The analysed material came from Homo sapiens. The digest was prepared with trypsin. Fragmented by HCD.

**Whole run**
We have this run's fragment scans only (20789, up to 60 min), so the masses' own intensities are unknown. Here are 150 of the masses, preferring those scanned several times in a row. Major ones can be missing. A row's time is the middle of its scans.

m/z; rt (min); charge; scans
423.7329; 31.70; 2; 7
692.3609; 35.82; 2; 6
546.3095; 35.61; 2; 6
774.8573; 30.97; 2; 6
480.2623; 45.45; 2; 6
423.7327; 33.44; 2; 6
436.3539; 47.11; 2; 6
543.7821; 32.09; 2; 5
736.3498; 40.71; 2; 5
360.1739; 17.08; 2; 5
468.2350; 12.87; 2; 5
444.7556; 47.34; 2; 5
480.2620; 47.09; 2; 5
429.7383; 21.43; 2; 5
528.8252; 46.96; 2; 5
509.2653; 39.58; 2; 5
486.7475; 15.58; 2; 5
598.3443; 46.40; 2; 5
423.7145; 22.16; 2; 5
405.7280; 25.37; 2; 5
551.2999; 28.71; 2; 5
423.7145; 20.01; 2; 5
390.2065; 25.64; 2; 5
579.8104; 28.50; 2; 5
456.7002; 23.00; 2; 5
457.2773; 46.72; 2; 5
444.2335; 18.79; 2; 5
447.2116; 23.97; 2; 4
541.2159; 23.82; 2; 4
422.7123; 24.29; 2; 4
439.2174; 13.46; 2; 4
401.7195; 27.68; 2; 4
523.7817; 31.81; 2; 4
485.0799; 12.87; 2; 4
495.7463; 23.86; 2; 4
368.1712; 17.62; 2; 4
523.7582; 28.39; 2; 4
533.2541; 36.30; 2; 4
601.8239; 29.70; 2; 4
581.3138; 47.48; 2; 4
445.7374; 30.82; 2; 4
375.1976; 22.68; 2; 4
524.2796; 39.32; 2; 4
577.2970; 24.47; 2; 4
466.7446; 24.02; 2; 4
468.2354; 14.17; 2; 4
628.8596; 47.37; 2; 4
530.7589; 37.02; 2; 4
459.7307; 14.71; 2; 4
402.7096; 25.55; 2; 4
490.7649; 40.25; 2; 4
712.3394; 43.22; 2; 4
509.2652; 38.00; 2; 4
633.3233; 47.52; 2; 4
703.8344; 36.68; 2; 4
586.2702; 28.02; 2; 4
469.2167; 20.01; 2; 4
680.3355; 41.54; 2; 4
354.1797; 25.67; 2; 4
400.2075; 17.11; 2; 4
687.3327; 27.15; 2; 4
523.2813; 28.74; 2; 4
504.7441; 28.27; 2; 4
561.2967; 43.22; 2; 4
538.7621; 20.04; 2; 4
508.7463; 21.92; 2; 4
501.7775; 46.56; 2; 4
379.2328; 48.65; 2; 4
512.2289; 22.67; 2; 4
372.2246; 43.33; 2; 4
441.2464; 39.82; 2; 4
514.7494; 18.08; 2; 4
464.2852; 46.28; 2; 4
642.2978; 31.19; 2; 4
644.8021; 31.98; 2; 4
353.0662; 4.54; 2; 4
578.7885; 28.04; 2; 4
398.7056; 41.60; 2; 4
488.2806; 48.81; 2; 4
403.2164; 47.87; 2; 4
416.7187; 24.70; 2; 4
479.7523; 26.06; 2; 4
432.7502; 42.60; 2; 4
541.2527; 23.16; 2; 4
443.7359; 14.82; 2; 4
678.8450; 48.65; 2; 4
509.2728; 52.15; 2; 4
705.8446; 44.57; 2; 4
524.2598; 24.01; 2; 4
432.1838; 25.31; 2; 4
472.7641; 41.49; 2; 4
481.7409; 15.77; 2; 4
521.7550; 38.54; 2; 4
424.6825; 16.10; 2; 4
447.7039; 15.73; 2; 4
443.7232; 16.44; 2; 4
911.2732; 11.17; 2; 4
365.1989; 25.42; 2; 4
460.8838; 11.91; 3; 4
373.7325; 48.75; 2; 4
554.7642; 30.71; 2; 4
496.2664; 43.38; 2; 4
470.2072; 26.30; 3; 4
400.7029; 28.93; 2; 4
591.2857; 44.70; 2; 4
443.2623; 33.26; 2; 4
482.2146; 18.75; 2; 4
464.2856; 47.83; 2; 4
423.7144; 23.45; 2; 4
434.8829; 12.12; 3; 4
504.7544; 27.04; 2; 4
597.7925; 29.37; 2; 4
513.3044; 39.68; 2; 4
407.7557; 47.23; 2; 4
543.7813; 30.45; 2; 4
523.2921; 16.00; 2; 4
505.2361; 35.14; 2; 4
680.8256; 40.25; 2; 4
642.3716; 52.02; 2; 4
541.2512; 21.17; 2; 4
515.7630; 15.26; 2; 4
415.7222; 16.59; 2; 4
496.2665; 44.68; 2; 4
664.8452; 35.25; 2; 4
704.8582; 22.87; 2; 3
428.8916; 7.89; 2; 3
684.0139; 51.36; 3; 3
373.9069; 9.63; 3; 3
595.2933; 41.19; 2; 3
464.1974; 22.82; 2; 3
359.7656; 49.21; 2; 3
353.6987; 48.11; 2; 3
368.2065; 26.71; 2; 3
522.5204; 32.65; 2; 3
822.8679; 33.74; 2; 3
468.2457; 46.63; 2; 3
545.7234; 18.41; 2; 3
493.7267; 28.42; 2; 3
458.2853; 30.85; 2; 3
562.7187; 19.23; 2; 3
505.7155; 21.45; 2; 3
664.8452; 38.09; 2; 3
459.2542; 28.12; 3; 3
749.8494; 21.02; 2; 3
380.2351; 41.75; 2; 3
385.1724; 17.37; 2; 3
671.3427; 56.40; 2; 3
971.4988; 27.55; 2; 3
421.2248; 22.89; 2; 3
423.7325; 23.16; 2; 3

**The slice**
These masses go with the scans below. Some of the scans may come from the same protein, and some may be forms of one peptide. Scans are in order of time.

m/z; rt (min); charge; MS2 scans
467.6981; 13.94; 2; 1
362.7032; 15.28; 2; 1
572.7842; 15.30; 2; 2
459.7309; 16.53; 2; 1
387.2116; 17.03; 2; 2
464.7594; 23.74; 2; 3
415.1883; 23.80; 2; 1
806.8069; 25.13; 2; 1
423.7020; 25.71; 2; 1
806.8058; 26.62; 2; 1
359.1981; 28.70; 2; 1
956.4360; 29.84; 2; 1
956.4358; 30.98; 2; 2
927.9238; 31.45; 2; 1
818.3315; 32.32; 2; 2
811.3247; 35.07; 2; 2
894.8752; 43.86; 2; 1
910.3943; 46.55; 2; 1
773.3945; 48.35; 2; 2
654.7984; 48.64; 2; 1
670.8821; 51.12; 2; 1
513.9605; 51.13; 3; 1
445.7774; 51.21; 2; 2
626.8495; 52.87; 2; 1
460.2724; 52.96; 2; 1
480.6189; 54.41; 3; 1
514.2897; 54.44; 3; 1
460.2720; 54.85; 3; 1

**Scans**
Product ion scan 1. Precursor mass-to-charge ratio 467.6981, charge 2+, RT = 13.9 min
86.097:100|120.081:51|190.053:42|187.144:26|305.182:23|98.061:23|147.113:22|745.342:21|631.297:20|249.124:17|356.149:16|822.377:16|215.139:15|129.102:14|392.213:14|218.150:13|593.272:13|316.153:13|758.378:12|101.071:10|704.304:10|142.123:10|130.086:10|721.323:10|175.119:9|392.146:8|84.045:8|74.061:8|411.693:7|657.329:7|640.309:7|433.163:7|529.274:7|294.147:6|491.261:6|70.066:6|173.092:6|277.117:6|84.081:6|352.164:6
Best candidate: [+42.0106]-M[+15.9949]NPQC[+57.0215]AR, 0.99
Protein: a variant or close relative of LIM and SH3 domain protein 1 (LASP1, Q14847)
Explained peaks: 175.119 -> y1 +R | 631.297 -> y5 | 316.153 -> y5++ | 745.342 -> y6 +N | 190.053 -> b1 +[+42.0106]-M[+15.9949] | 70.066 -> Imm-P | 84.045 -> Imm-Q-NH3 | 101.071 -> Imm-Q

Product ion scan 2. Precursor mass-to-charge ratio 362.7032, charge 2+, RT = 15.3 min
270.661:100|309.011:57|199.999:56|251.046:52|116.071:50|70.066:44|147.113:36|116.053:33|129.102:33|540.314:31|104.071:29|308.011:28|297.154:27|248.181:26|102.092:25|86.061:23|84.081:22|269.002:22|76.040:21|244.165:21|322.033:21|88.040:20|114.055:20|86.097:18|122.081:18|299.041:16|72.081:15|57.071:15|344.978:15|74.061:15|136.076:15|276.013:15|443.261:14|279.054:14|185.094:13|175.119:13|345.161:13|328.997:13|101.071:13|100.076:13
Best candidate: [+42.0106]-AAPAQPK, 0.99
Protein: RNA helicase aquarius (AQR, O60306)
Explained peaks: 147.113 -> y1 +K | 244.165 -> y2 +P | 443.261 -> y4 +AQ | 540.314 -> y5 +P | 270.661 -> y5++ | 114.055 -> b1 +[+42.0106]-A | 185.094 -> b2 +A | 129.102 -> y1-H2O | 86.061 -> a1 | 297.154 -> internal PAQ | 70.066 -> Imm-P | 84.081 -> Imm-K-NH3 | 101.071 -> Imm-Q

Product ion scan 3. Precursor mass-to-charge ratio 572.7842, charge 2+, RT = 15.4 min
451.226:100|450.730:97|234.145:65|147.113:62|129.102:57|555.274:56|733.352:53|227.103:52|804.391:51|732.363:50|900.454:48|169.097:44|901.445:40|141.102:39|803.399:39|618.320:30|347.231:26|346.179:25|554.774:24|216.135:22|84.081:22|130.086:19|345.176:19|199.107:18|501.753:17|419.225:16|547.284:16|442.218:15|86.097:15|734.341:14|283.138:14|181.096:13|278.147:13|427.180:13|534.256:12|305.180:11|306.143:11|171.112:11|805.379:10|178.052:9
Best candidate: [+42.0106]-TTPANAQNASK, 0.99
Protein: E3 ubiquitin-protein ligase RING1 (RING1, Q06587)
Explained peaks: 147.113 -> y1 +K | 234.145 -> y2 +S | 305.180 -> y3 +A | 419.225 -> y4 +N | 547.284 -> y5 +Q | 618.320 -> y6 +A | 732.363 -> y7 +N | 803.399 -> y8 +A | 900.454 -> y9 +P | 450.730 -> y9++ | 129.102 -> y1-H2O | 130.086 -> y1-NH3 | 216.135 -> y2-H2O | 442.218 -> y9-NH3++ | 227.103 -> b2-H2O | 141.102 -> internal PA-CO | 169.097 -> internal PA | 171.112 -> internal TP-CO | 181.096 -> internal TP-H2O | 199.107 -> internal TP | 283.138 -> internal PAN | 84.081 -> Imm-K-NH3

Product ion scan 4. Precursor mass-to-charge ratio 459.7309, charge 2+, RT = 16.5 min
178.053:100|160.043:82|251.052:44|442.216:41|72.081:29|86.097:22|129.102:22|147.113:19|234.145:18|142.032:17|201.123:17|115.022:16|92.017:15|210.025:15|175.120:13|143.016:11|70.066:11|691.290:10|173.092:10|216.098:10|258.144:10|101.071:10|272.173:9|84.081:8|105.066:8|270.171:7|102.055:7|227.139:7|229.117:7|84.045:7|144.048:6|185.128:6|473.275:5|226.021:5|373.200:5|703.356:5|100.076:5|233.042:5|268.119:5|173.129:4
Best candidate: KVEEEER, 0.60
Protein: Chromodomain-helicase-DNA-binding protein 2 (CHD2, O14647) (or a close relative), if the peptide is right
Explained peaks: 175.120 -> y1 +R | 691.290 -> y5 | 72.081 -> Imm-V | 84.045 -> Imm-E-H2O | 84.081 -> Imm-K-NH3 | 102.055 -> Imm-E

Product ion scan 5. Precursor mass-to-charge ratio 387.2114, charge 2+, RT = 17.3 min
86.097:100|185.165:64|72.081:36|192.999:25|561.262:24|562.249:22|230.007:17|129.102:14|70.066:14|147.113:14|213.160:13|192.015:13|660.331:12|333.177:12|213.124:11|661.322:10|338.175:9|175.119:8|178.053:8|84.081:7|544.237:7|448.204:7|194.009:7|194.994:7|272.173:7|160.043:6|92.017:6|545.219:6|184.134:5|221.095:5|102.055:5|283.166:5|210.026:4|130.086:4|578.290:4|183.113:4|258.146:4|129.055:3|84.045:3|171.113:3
Best candidate: LVNNGEK, 0.95
Protein: Splicing factor 3B subunit 3 (SF3B3, Q15393)
Explained peaks: 147.113 -> y1 +K | 333.177 -> y3 +GE | 561.262 -> y5 +NN | 660.331 -> y6 +V | 213.160 -> b2 +LV | 129.102 -> y1-H2O | 130.086 -> y1-NH3 | 258.146 -> y2-H2O | 544.237 -> y5-NH3 | 185.165 -> a2 | 72.081 -> Imm-V | 84.045 -> Imm-E-H2O | 84.081 -> Imm-K-NH3 | 86.097 -> Imm-L/I | 102.055 -> Imm-E

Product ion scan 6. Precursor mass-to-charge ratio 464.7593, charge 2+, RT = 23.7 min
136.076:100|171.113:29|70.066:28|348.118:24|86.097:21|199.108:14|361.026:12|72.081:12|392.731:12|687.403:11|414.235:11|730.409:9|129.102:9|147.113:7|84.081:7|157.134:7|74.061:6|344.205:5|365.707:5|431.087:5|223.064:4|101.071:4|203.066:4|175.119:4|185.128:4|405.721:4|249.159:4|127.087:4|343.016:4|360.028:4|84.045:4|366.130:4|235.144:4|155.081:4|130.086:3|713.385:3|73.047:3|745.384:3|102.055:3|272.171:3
Best candidate: TPPEVSK[+43.0058]K, 0.35
Protein: Splicing factor 3B subunit 3 (SF3B3, Q15393), if the peptide is right
Explained peaks: 147.113 -> y1 +K | 730.409 -> y6 | 365.707 -> y6++ | 414.235 -> y7++ +P | 199.108 -> b2 +TP | 129.102 -> y1-H2O | 130.086 -> y1-NH3 | 713.385 -> y6-NH3 | 405.721 -> y7-NH3++ | 74.061 -> a1 | 171.113 -> a2 | 70.066 -> Imm-P | 72.081 -> Imm-V | 84.045 -> Imm-E-H2O | 84.081 -> Imm-K-NH3 | 102.055 -> Imm-E

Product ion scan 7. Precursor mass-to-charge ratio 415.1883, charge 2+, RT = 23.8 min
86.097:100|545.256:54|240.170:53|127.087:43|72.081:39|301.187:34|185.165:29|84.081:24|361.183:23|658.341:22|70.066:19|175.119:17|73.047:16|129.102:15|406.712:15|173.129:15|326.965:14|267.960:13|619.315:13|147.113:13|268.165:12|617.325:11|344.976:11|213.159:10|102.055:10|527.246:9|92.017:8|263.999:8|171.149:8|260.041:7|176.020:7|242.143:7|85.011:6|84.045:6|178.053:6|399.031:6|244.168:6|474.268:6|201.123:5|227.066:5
Best candidate: [-17.0265]-QDELGER, 0.98
Protein: Splicing factor 3B subunit 3 (SF3B3, Q15393)
Explained peaks: 175.119 -> y1 +R | 361.183 -> y3 +GE | 474.268 -> y4 +L | 227.066 -> b2 +[-17.0265]-QD | 84.045 -> a1 | 86.097 -> Imm-L/I | 102.055 -> Imm-E

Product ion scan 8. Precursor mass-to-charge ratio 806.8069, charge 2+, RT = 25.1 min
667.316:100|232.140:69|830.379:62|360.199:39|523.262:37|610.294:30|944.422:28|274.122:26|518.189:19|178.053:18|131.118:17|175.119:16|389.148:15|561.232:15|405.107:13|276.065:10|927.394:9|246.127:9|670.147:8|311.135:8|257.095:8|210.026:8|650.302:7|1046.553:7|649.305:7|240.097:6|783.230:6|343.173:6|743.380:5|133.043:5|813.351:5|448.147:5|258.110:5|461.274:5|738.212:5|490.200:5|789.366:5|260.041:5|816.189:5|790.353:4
Best candidate: IC[+57.0215]DEC[+47.9847]NYGSYQGR, 0.90
Protein: PHD finger-like domain-containing protein 5A (PHF5A, Q7RTV0)
Explained peaks: 175.119 -> y1 +R | 232.140 -> y2 +G | 360.199 -> y3 +Q | 523.262 -> y4 +Y | 610.294 -> y5 +S | 667.316 -> y6 +G | 830.379 -> y7 +Y | 944.422 -> y8 +N | 274.122 -> b2 +IC[+57.0215] | 389.148 -> b3 +D | 518.189 -> b4 +E | 783.230 -> b6 +C[+47.9847]N | 343.173 -> y3-NH3 | 649.305 -> y6-H2O | 813.351 -> y7-NH3 | 927.394 -> y8-NH3 | 246.127 -> a2 | 490.200 -> a4 | 276.065 -> internal C[+57.0215]D | 405.107 -> internal C[+57.0215]DE | 133.043 -> Imm-C(cam)

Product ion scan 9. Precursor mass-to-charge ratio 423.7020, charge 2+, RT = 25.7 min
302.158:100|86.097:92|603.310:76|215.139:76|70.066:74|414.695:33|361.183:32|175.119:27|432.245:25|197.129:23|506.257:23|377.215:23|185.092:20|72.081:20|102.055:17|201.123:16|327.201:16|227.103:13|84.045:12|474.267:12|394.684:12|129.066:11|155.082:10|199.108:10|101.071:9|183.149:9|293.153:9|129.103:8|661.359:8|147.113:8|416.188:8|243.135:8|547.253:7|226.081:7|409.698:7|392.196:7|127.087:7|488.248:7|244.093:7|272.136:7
Relative to scan 7, the neutral mass is about 17.03 Da heavier. The peaks in common include that scan's y1, y3 and y4. Shifted by that mass: that scan's b2 to 244.093.
Best candidate: QDELGER, 0.95
Protein: Splicing factor 3B subunit 3 (SF3B3, Q15393)
Explained peaks: 175.119 -> y1 +R | 361.183 -> y3 +GE | 474.267 -> y4 +L | 603.310 -> y5 +E | 302.158 -> y5++ | 244.093 -> b2 +QD | 293.153 -> y5-H2O++ | 226.081 -> b2-H2O | 101.071 -> a1 | 414.695 -> prec-H2O++ | 215.139 -> internal EL-CO | 243.135 -> internal EL | 84.045 -> Imm-E-H2O | 86.097 -> Imm-L/I | 102.055 -> Imm-E

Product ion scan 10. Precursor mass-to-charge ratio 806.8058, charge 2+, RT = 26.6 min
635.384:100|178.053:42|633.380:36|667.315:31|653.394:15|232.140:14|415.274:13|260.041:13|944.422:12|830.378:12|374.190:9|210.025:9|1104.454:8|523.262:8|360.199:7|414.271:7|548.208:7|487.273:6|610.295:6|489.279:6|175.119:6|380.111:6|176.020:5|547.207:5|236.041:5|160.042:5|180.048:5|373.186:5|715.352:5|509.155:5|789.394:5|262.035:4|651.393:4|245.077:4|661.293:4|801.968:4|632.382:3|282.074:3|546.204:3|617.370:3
The same precursor as scan 8. A modification may sit on another residue here, which would move the fragments between the two sites. Recurring here: that scan's y1, y2, y3, y4, y5, y6, y7 and y8.
Best candidate: IC[+47.9847]DEC[+57.0215]NYGSYQGR, 0.85
Protein: PHD finger-like domain-containing protein 5A (PHF5A, Q7RTV0)
Explained peaks: 175.119 -> y1 +R | 232.140 -> y2 +G | 360.199 -> y3 +Q | 523.262 -> y4 +Y | 610.295 -> y5 +S | 667.315 -> y6 +G | 830.378 -> y7 +Y | 944.422 -> y8 +N | 1104.454 -> y9 +C[+57.0215] | 380.111 -> b3 +IC[+47.9847]D | 509.155 -> b4 +E

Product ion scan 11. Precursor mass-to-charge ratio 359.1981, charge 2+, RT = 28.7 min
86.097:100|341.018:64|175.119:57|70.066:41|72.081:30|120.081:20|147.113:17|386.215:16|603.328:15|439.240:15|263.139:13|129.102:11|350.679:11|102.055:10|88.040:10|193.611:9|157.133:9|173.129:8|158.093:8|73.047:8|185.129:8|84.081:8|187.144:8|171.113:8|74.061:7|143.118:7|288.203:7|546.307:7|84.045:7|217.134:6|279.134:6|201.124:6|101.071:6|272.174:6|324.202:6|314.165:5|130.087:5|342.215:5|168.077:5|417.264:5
Best candidate: no reliable match

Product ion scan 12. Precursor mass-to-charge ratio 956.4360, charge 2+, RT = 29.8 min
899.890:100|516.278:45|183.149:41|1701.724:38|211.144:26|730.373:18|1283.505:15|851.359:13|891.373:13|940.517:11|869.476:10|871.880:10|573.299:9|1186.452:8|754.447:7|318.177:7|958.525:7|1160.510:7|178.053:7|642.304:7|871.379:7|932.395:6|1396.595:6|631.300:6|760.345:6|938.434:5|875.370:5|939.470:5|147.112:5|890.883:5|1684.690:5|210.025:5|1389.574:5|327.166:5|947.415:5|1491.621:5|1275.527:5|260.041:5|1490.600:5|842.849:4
Best candidate: LPPNTNDE[+57.0215]VDEDPTGNK, 0.50; LPPNTNDEVD[+57.0215]EDPTGNK, 0.35
Protein: Splicing factor 3B subunit 3 (SF3B3, Q15393)
Explained peaks (top candidate): 147.112 -> y1 +K | 318.177 -> y3 +GN | 516.278 -> y5 +PT | 631.300 -> y6 +D | 760.345 -> y7 +E | 875.370 -> y8 +D | 1160.510 -> y10 +E[+57.0215]V | 1275.527 -> y11 +D | 1389.574 -> y12 +N | 1490.600 -> y13 +T | 1701.724 -> y15 +PN | 851.359 -> y15++ | 899.890 -> y16++ +P | 211.144 -> b2 +LP | 938.434 -> b8 | 1396.595 -> b12 | 1684.690 -> y15-NH3 | 842.849 -> y15-NH3++ | 890.883 -> y16-H2O++ | 891.373 -> y16-NH3++ | 183.149 -> a2 | 947.415 -> prec-H2O++

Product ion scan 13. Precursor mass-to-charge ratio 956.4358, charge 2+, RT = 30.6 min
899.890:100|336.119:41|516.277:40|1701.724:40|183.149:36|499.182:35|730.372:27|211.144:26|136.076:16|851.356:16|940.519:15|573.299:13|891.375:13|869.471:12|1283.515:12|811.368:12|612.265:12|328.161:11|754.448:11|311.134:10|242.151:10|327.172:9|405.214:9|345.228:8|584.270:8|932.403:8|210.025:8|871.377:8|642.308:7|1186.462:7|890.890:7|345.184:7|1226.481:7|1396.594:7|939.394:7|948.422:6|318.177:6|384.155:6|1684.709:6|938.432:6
Best candidate: LPPNTNDEVDED[+57.0215]PTGNK, 0.10; LPPNTNDEVD[+57.0215]EDPTGNK, 0.10; LPPNTNDEVDE[+57.0215]DPTGNK, 0.10
Protein: Splicing factor 3B subunit 3 (SF3B3, Q15393), if the peptide is right
Explained peaks (top candidate): 318.177 -> y3 +GNK | 516.277 -> y5 +PT | 932.403 -> y8 +DED[+57.0215] | 1701.724 -> y15 | 851.356 -> y15++ | 899.890 -> y16++ +P | 211.144 -> b2 +LP | 1396.594 -> b12 | 1684.709 -> y15-NH3 | 890.890 -> y16-H2O++ | 891.375 -> y16-NH3++ | 405.214 -> b4-NH3 | 183.149 -> a2

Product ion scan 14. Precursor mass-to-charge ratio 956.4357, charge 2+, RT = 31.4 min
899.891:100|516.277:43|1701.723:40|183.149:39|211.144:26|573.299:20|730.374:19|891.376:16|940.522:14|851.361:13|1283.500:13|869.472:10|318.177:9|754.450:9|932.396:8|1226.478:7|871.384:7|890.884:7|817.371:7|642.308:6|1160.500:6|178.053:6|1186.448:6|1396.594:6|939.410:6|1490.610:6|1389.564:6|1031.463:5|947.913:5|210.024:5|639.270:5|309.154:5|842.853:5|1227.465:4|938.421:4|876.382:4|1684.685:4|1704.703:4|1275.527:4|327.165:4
Best candidate: LPPNTNDEVDED[+57.0215]PTGNK, 0.40; LPPNTNDEVDE[+57.0215]DPTGNK, 0.35
Protein: Splicing factor 3B subunit 3 (SF3B3, Q15393), if the peptide is right
Explained peaks (top candidate): 318.177 -> y3 +GNK | 516.277 -> y5 +PT | 817.371 -> y7 +ED[+57.0215] | 932.396 -> y8 +D | 1031.463 -> y9 +V | 1160.500 -> y10 +E | 1275.527 -> y11 +D | 1389.564 -> y12 +N | 1490.610 -> y13 +T | 1701.723 -> y15 +PN | 851.361 -> y15++ | 899.891 -> y16++ +P | 211.144 -> b2 +LP | 1396.594 -> b12 | 1684.685 -> y15-NH3 | 842.853 -> y15-NH3++ | 890.884 -> y16-H2O++ | 891.376 -> y16-NH3++ | 183.149 -> a2 | 947.913 -> prec-NH3++ | 309.154 -> internal PPN | 639.270 -> internal PPNTND

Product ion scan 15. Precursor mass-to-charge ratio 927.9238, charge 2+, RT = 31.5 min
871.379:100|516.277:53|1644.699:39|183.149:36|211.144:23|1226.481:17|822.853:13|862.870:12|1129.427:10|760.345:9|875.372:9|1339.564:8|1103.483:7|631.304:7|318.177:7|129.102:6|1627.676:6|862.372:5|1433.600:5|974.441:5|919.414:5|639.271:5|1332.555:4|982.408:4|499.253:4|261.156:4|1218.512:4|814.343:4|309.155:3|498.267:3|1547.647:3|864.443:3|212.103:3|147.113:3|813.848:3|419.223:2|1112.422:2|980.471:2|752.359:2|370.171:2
Best candidate: LPPNTNDEVDEDPTGNK, 0.99
Protein: Splicing factor 3B subunit 3 (SF3B3, Q15393)
Explained peaks: 147.113 -> y1 +K | 261.156 -> y2 +N | 318.177 -> y3 +G | 419.223 -> y4 +T | 516.277 -> y5 +P | 631.304 -> y6 +D | 760.345 -> y7 +E | 875.372 -> y8 +D | 974.441 -> y9 +V | 1103.483 -> y10 +E | 1218.512 -> y11 +D | 1332.555 -> y12 +N | 1433.600 -> y13 +T | 1547.647 -> y14 +N | 1644.699 -> y15 +P | 822.853 -> y15++ | 871.379 -> y16++ +P | 211.144 -> b2 +LP | 752.359 -> b7 | 980.471 -> b9 +EV | 1339.564 -> b12 +DED | 129.102 -> y1-H2O | 498.267 -> y5-H2O | 499.253 -> y5-NH3 | 1627.676 -> y15-NH3 | 813.848 -> y15-H2O++ | 814.343 -> y15-NH3++ | 862.372 -> y16-H2O++ | 862.870 -> y16-NH3++ | 183.149 -> a2 | 919.414 -> prec-NH3++ | 212.103 -> internal PN | 309.155 -> internal PPN | 370.171 -> internal PTGN | 639.271 -> internal PPNTND

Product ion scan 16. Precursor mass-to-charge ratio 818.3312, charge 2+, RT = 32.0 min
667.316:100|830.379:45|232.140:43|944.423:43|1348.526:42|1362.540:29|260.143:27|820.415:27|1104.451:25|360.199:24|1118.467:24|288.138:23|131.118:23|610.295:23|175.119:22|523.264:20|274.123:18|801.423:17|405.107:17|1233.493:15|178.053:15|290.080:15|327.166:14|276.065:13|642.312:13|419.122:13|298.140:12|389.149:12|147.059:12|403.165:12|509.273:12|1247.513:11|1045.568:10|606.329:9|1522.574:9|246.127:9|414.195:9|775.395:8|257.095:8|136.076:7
Compared with scan 8, this peptide measures about 23.05 Da heavier. The peaks in common include that scan's y1, y2, y3, y4, y5, y6, y7 and y8.
Best candidate: IC[+71.0371]DEC[+57.0215]NYGSYQGR, 0.90
Protein: PHD finger-like domain-containing protein 5A (PHF5A, Q7RTV0)
Explained peaks: 175.119 -> y1 +R | 232.140 -> y2 +G | 360.199 -> y3 +Q | 523.264 -> y4 +Y | 610.295 -> y5 +S | 667.316 -> y6 +G | 830.379 -> y7 +Y | 944.423 -> y8 +N | 1104.451 -> y9 +C[+57.0215] | 1233.493 -> y10 +E | 1348.526 -> y11 +D | 1522.574 -> y12 +C[+71.0371] | 288.138 -> b2 +IC[+71.0371] | 403.165 -> b3 +D | 260.143 -> a2 | 290.080 -> internal C[+71.0371]D | 405.107 -> internal DEC[+57.0215] | 419.122 -> internal C[+71.0371]DE | 136.076 -> Imm-Y

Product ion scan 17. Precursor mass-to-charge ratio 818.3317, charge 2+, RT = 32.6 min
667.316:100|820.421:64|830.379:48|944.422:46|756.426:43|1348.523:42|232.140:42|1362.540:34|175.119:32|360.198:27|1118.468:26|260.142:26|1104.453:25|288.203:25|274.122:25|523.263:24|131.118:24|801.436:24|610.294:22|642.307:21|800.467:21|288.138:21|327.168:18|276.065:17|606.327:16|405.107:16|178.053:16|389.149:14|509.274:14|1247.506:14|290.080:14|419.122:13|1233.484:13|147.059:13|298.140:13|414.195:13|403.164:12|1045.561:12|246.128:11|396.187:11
Same precursor as scan 16. A modification may sit on another residue here, which would move the fragments between the two sites. Shared peaks include that scan's y1, y2, y3, y4, y5, y6, y7 and y8.
Best candidate: IC[+57.0215]DEC[+71.0371]NYGSYQGR, 0.90
Protein: PHD finger-like domain-containing protein 5A (PHF5A, Q7RTV0)
Explained peaks: 175.119 -> y1 +R | 232.140 -> y2 +G | 360.198 -> y3 +Q | 523.263 -> y4 +Y | 610.294 -> y5 +S | 667.316 -> y6 +G | 830.379 -> y7 +Y | 944.422 -> y8 +N | 1118.468 -> y9 +C[+71.0371] | 1247.506 -> y10 +E | 1362.540 -> y11 +D | 274.122 -> b2 +IC[+57.0215] | 389.149 -> b3 +D | 246.128 -> a2 | 276.065 -> internal C[+57.0215]D | 405.107 -> internal C[+57.0215]DE | 419.122 -> internal DEC[+71.0371]

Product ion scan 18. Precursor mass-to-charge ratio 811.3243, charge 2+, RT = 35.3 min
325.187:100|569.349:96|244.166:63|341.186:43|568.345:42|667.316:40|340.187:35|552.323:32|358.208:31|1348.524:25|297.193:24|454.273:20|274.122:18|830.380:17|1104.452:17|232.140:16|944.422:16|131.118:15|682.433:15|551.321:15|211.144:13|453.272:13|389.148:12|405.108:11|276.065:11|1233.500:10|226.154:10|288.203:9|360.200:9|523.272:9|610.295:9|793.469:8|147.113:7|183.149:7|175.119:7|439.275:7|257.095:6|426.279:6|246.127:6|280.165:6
Relative to scan 8, the neutral mass is about 9.03 Da heavier. The peaks in common include that scan's b3, y1, y2, y3, y5, y6, y7 and y8.
Best candidate: IC[+57.0215]DEC[+57.0215]NYGSYQGR, 0.99
Protein: PHD finger-like domain-containing protein 5A (PHF5A, Q7RTV0)
Explained peaks: 175.119 -> y1 +R | 232.140 -> y2 +G | 360.200 -> y3 +Q | 610.295 -> y5 +SY | 667.316 -> y6 +G | 830.380 -> y7 +Y | 944.422 -> y8 +N | 1104.452 -> y9 +C[+57.0215] | 1233.500 -> y10 +E | 1348.524 -> y11 +D | 274.122 -> b2 +IC[+57.0215] | 389.148 -> b3 +D | 246.127 -> a2 | 405.108 -> internal C[+57.0215]DE

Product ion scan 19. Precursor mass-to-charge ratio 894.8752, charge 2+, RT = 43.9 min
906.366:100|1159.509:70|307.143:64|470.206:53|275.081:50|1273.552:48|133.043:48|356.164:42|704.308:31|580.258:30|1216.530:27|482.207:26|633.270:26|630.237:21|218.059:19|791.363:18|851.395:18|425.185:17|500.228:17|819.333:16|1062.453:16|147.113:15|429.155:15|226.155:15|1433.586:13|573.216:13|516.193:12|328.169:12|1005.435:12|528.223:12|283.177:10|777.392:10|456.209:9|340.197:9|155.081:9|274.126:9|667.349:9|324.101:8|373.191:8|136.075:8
Best candidate: C[+39.9949]VIC[+57.0215]GGPGVSDAYYC[+57.0215]K, 0.70
Protein: PHD finger-like domain-containing protein 5A (PHF5A, Q7RTV0), if the peptide is right
Explained peaks: 147.113 -> y1 +K | 307.143 -> y2 +C[+57.0215] | 470.206 -> y3 +Y | 633.270 -> y4 +Y | 704.308 -> y5 +A | 819.333 -> y6 +D | 906.366 -> y7 +S | 1005.435 -> y8 +V | 1062.453 -> y9 +G | 1159.509 -> y10 +P | 580.258 -> y10++ | 1216.530 -> y11 +G | 1273.552 -> y12 +G | 1433.586 -> y13 +C[+57.0215] | 356.164 -> b3 +C[+39.9949]VI | 516.193 -> b4 +C[+57.0215] | 573.216 -> b5 +G | 630.237 -> b6 +G | 328.169 -> a3 | 155.081 -> internal GP | 218.059 -> internal C[+57.0215]G | 275.081 -> internal C[+57.0215]GG | 324.101 -> internal YC[+57.0215] | 373.191 -> internal VIC[+57.0215] | 456.209 -> internal PGVSD | 133.043 -> Imm-C(cam) | 136.075 -> Imm-Y

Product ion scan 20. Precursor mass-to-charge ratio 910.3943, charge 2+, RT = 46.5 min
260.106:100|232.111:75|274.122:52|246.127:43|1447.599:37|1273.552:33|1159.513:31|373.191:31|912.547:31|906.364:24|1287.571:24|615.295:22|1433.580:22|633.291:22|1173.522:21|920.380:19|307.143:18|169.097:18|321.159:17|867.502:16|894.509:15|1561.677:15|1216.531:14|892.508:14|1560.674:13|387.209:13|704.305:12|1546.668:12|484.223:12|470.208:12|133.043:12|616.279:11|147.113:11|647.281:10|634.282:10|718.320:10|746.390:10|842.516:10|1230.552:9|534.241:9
Best candidate: C[+57.0215]VIC[+71.0371]GGPGVSDAYYC[+57.0215]K, 0.90
Protein: PHD finger-like domain-containing protein 5A (PHF5A, Q7RTV0)
Explained peaks: 147.113 -> y1 +K | 307.143 -> y2 +C[+57.0215] | 470.208 -> y3 +Y | 704.305 -> y5 +AY | 906.364 -> y7 +SD | 1159.513 -> y10 +PGV | 1216.531 -> y11 +G | 1273.552 -> y12 +G | 1447.599 -> y13 +C[+71.0371] | 1560.674 -> y14 +I | 260.106 -> b2 +C[+57.0215]V | 373.191 -> b3 +I | 133.043 -> a1 | 232.111 -> a2 | 387.209 -> internal VIC[+71.0371] | 1561.677 -> y14 13C

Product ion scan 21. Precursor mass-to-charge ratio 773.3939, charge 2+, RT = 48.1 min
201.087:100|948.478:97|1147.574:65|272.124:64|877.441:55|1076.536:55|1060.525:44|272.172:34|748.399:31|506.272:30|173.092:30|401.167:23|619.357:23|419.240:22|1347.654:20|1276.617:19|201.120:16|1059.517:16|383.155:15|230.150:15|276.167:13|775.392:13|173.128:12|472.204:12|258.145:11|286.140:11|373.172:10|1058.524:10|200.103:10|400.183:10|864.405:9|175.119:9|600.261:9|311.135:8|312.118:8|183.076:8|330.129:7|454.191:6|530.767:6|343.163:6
Best candidate: TVLD[+57.0215]PVTGDLSDTR, 0.30; [+57.0215]-TVLDPVTGDLSDTR, 0.05
Protein: Splicing factor 3B subunit 3 (SF3B3, Q15393), if the peptide is right
Explained peaks (top candidate): 175.119 -> y1 +R | 276.167 -> y2 +T | 864.405 -> y8 | 1060.525 -> y10 +PV | 530.767 -> y10++ | 201.120 -> b2 +TV | 173.128 -> a2

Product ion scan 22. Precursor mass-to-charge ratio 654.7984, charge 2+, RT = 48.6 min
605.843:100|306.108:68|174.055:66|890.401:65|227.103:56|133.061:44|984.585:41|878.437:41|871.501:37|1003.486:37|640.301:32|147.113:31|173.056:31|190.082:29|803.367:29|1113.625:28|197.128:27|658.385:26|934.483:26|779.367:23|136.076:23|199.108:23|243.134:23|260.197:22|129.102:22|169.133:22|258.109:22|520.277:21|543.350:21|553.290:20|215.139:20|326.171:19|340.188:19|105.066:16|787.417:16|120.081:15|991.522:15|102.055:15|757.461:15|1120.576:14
Best candidate: SW[+31.9898]LSYSYQSR, 0.40
Protein: Splicing factor 3B subunit 3 (SF3B3, Q15393), if the peptide is right
Explained peaks: 640.301 -> y5 | 803.367 -> y6 +Y | 890.401 -> y7 +S | 1003.486 -> y8 +L | 306.108 -> b2 +SW[+31.9898] | 136.076 -> Imm-Y

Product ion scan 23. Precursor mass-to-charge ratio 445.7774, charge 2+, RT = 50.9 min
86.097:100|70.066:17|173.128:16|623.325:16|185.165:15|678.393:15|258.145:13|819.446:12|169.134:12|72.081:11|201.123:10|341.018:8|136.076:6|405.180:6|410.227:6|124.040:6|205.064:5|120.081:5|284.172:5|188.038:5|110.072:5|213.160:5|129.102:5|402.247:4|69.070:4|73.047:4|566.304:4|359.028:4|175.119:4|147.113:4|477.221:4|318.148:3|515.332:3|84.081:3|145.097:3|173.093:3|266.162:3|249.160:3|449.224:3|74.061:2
Best candidate: LVYILNR, 0.98
Protein: Splicing factor 3B subunit 3 (SF3B3, Q15393)
Explained peaks: 175.119 -> y1 +R | 402.247 -> y3 +LN | 515.332 -> y4 +I | 678.393 -> y5 +Y | 213.160 -> b2 +LV | 185.165 -> a2 | 72.081 -> Imm-V | 86.097 -> Imm-L/I | 136.076 -> Imm-Y

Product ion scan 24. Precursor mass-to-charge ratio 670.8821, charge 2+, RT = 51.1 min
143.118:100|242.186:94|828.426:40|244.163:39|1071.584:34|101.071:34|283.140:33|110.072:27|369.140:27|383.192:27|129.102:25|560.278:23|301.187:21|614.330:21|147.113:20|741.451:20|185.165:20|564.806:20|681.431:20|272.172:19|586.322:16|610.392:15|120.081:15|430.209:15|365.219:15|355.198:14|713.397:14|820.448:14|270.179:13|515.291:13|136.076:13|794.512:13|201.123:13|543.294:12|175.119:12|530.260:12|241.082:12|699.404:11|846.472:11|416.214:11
Best candidate: IVPGQFLAVD[+57.0215]PK, 0.75
Protein: Splicing factor 3B subunit 3 (SF3B3, Q15393), if the peptide is right
Explained peaks: 147.113 -> y1 +K | 244.163 -> y2 +P | 416.214 -> y3 +D[+57.0215] | 586.322 -> y5 +AV | 699.404 -> y6 +L | 846.472 -> y7 +F | 564.806 -> y10++ +PGQ | 129.102 -> y1-H2O | 185.165 -> a2 | 283.140 -> internal PGQ | 430.209 -> internal PGQF | 543.294 -> internal PGQFL | 614.330 -> internal PGQFLA | 101.071 -> Imm-Q | 120.081 -> Imm-F

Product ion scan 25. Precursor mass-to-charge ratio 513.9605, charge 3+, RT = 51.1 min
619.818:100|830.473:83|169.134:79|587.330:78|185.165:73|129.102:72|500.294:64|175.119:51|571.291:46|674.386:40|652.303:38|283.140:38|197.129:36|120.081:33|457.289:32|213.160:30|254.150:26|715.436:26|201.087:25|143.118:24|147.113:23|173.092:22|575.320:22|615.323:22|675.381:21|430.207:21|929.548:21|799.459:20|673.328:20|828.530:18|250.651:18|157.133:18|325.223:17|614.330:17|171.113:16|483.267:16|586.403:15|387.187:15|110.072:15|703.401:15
Best candidate: no reliable match

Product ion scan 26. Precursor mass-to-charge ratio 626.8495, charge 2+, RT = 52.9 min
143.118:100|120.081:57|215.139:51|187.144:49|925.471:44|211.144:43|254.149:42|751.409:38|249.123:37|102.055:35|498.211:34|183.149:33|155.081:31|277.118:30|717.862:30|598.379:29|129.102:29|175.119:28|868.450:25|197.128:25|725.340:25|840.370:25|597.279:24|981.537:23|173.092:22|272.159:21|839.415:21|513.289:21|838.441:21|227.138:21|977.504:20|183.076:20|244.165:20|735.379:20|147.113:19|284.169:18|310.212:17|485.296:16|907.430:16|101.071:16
Best candidate: LTISSPLE[+57.0215]AHK, 0.65
Protein: Splicing factor 3B subunit 3 (SF3B3, Q15393), if the peptide is right
Explained peaks: 147.113 -> y1 +K | 284.169 -> y2 +H | 751.409 -> y6 | 838.441 -> y7 +S | 925.471 -> y8 +S | 215.139 -> b2 +LT | 129.102 -> y1-H2O | 197.128 -> b2-H2O | 310.212 -> b3-H2O | 187.144 -> a2

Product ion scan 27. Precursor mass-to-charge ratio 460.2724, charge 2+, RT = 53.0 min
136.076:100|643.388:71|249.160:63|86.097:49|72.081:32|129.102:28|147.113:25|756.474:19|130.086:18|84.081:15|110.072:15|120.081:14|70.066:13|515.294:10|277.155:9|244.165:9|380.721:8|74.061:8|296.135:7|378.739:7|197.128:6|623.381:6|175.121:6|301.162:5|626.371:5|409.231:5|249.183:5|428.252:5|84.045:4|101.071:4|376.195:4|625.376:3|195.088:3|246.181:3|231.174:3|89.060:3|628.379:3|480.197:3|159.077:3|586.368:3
Best candidate: YLGSRPVK, 0.98
Protein: Splicing factor 3B subunit 3 (SF3B3, Q15393)
Explained peaks: 147.113 -> y1 +K | 246.181 -> y2 +V | 586.368 -> y5 +SRP | 643.388 -> y6 +G | 756.474 -> y7 +L | 378.739 -> y7++ | 277.155 -> b2 +YL | 129.102 -> y1-H2O | 130.086 -> y1-NH3 | 625.376 -> y6-H2O | 249.160 -> a2 | 197.128 -> internal PV | 301.162 -> internal GSR | 70.066 -> Imm-P | 72.081 -> Imm-V | 84.081 -> Imm-K-NH3 | 86.097 -> Imm-L/I | 136.076 -> Imm-Y

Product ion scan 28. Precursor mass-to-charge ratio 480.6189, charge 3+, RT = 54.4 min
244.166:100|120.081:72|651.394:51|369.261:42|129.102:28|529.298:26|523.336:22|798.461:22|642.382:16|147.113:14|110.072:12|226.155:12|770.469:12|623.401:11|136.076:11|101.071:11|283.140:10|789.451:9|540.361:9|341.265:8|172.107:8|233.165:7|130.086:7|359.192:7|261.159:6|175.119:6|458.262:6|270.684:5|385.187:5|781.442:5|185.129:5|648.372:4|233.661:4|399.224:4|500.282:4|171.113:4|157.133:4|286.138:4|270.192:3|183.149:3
Best candidate: RIVPGQFLAVDPK, 0.99
Protein: Splicing factor 3B subunit 3 (SF3B3, Q15393)
Explained peaks: 147.113 -> y1 +K | 244.166 -> y2 +P | 359.192 -> y3 +D | 458.262 -> y4 +V | 529.298 -> y5 +A | 642.382 -> y6 +L | 789.451 -> y7 +F | 270.192 -> b2 +RI | 369.261 -> b3 +V | 233.661 -> b4++ +P | 523.336 -> b5 +G | 651.394 -> b6 +Q | 798.461 -> b7 +F | 129.102 -> y1-H2O | 130.086 -> y1-NH3 | 226.155 -> y2-H2O | 781.442 -> b7-NH3 | 341.265 -> a3 | 623.401 -> a6 | 770.469 -> a7 | 157.133 -> internal LA-CO | 171.113 -> internal AV | 185.129 -> internal LA | 233.165 -> internal FL-CO | 261.159 -> internal FL | 283.140 -> internal PGQ | 286.138 -> internal AVD | 399.224 -> internal LAVD | 101.071 -> Imm-Q | 120.081 -> Imm-F

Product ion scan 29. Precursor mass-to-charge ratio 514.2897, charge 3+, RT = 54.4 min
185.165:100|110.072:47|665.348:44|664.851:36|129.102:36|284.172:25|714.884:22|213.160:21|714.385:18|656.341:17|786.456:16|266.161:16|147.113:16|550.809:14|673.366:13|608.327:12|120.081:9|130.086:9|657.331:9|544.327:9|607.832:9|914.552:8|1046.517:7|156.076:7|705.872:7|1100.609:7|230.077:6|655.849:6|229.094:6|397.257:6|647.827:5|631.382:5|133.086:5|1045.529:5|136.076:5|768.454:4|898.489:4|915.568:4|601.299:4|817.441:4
Against scan 5, this peptide measures about 767.44 Da heavier. The peaks in common include that scan's b2 and y1. Shifted by that mass: scan 5's y3 to 1100.609 (y9 here).
Best candidate: LVNNGEKLEFLHK, 0.99
Protein: Splicing factor 3B subunit 3 (SF3B3, Q15393)
Explained peaks: 147.113 -> y1 +K | 284.172 -> y2 +H | 397.257 -> y3 +L | 544.327 -> y4 +F | 673.366 -> y5 +E | 786.456 -> y6 +L | 914.552 -> y7 +K | 1100.609 -> y9 +GE | 550.809 -> y9++ | 607.832 -> y10++ +N | 664.851 -> y11++ +N | 714.385 -> y12++ +V | 213.160 -> b2 +LV | 129.102 -> y1-H2O | 130.086 -> y1-NH3 | 266.161 -> y2-H2O | 656.341 -> y5-NH3 | 655.849 -> y11-H2O++ | 705.872 -> y12-NH3++ | 185.165 -> a2 | 229.094 -> internal NN | 110.072 -> Imm-H | 120.081 -> Imm-F | 665.348 -> y11++ 13C | 714.884 -> y12++ 13C

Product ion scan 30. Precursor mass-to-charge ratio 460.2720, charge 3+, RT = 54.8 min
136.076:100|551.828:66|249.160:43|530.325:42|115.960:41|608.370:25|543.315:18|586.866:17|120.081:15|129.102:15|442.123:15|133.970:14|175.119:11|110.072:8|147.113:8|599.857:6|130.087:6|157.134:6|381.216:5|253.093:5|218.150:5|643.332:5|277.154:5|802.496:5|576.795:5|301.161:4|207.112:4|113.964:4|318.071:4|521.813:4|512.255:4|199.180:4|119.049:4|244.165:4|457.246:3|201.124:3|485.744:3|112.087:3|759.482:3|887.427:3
Best candidate: YLGSRPVK[+43.0058]LFR, 0.30
Protein: Splicing factor 3B subunit 3 (SF3B3, Q15393), if the peptide is right
Explained peaks: 175.119 -> y1 +R | 802.496 -> y6 | 551.828 -> y9++ +GSR | 608.370 -> y10++ +L | 277.154 -> b2 +YL | 543.315 -> y9-NH3++ | 599.857 -> y10-NH3++ | 249.160 -> a2 | 301.161 -> internal GSR | 112.087 -> Imm-R-NH3 | 120.081 -> Imm-F | 136.076 -> Imm-Y

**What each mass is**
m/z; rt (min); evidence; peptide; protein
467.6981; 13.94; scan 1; [+42.0106]-M[+15.9949]NPQC[+57.0215]AR; a variant or close relative of LASP1
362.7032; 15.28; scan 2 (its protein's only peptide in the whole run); [+42.0106]-AAPAQPK; AQR (rests on one peptide)
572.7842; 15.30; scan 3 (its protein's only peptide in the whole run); [+42.0106]-TTPANAQNASK; RING1 (rests on one peptide)
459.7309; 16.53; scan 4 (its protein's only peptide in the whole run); KVEEEER (uncertain); CHD2 (or a close relative), if the peptide is right (rests on one peptide)
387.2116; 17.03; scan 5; LVNNGEK; SF3B3
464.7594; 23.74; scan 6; TPPEVSK[+43.0058]K (only a guess); SF3B3, if the peptide is right
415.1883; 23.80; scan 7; [-17.0265]-QDELGER; SF3B3
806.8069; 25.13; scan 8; IC[+57.0215]DEC[+47.9847]NYGSYQGR; PHF5A
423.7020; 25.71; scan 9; QDELGER; SF3B3
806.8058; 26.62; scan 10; IC[+47.9847]DEC[+57.0215]NYGSYQGR; PHF5A
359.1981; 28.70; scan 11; unknown; -
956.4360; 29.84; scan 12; LPPNTNDE[+57.0215]VDEDPTGNK (site uncertain); SF3B3
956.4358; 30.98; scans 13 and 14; LPPNTNDEVDED[+57.0215]PTGNK (only a guess); SF3B3, if the peptide is right
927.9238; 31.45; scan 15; LPPNTNDEVDEDPTGNK; SF3B3
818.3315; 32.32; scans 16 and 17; IC[+57.0215]DEC[+71.0371]NYGSYQGR; PHF5A
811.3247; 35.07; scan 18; IC[+57.0215]DEC[+57.0215]NYGSYQGR; PHF5A
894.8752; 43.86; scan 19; C[+39.9949]VIC[+57.0215]GGPGVSDAYYC[+57.0215]K (uncertain); PHF5A, if the peptide is right
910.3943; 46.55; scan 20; C[+57.0215]VIC[+71.0371]GGPGVSDAYYC[+57.0215]K; PHF5A
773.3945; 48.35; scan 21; TVLD[+57.0215]PVTGDLSDTR (only a guess); SF3B3, if the peptide is right
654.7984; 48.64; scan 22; SW[+31.9898]LSYSYQSR (only a guess); SF3B3, if the peptide is right
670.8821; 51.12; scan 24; IVPGQFLAVD[+57.0215]PK (uncertain); SF3B3, if the peptide is right
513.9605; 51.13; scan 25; unknown; -
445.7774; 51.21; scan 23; LVYILNR; SF3B3
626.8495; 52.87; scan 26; LTISSPLE[+57.0215]AHK (uncertain); SF3B3, if the peptide is right
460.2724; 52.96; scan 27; YLGSRPVK; SF3B3
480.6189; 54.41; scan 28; RIVPGQFLAVDPK; SF3B3
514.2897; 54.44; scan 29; LVNNGEKLEFLHK; SF3B3
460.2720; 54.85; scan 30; YLGSRPVK[+43.0058]LFR (only a guess); SF3B3, if the peptide is right

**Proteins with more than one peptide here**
- Scans 5, 7, 9, 12, 15, 23, 27, 28 and 29: 7 peptides of Splicing factor 3B subunit 3 (SF3B3, Q15393). These scans cover residues 114-126, 140-146, 651-657, 693-700, 930-942 and 1058-1074 of its 1217 residues. Scans 6, 13, 14, 21, 22, 24, 26 and 30 may belong here too.
- Scans 8, 10, 16, 17, 18 and 20: 2 peptides of PHD finger-like domain-containing protein 5A (PHF5A, Q7RTV0). These scans cover residues 45-73 of its 110 residues. Scan 19 may belong here too.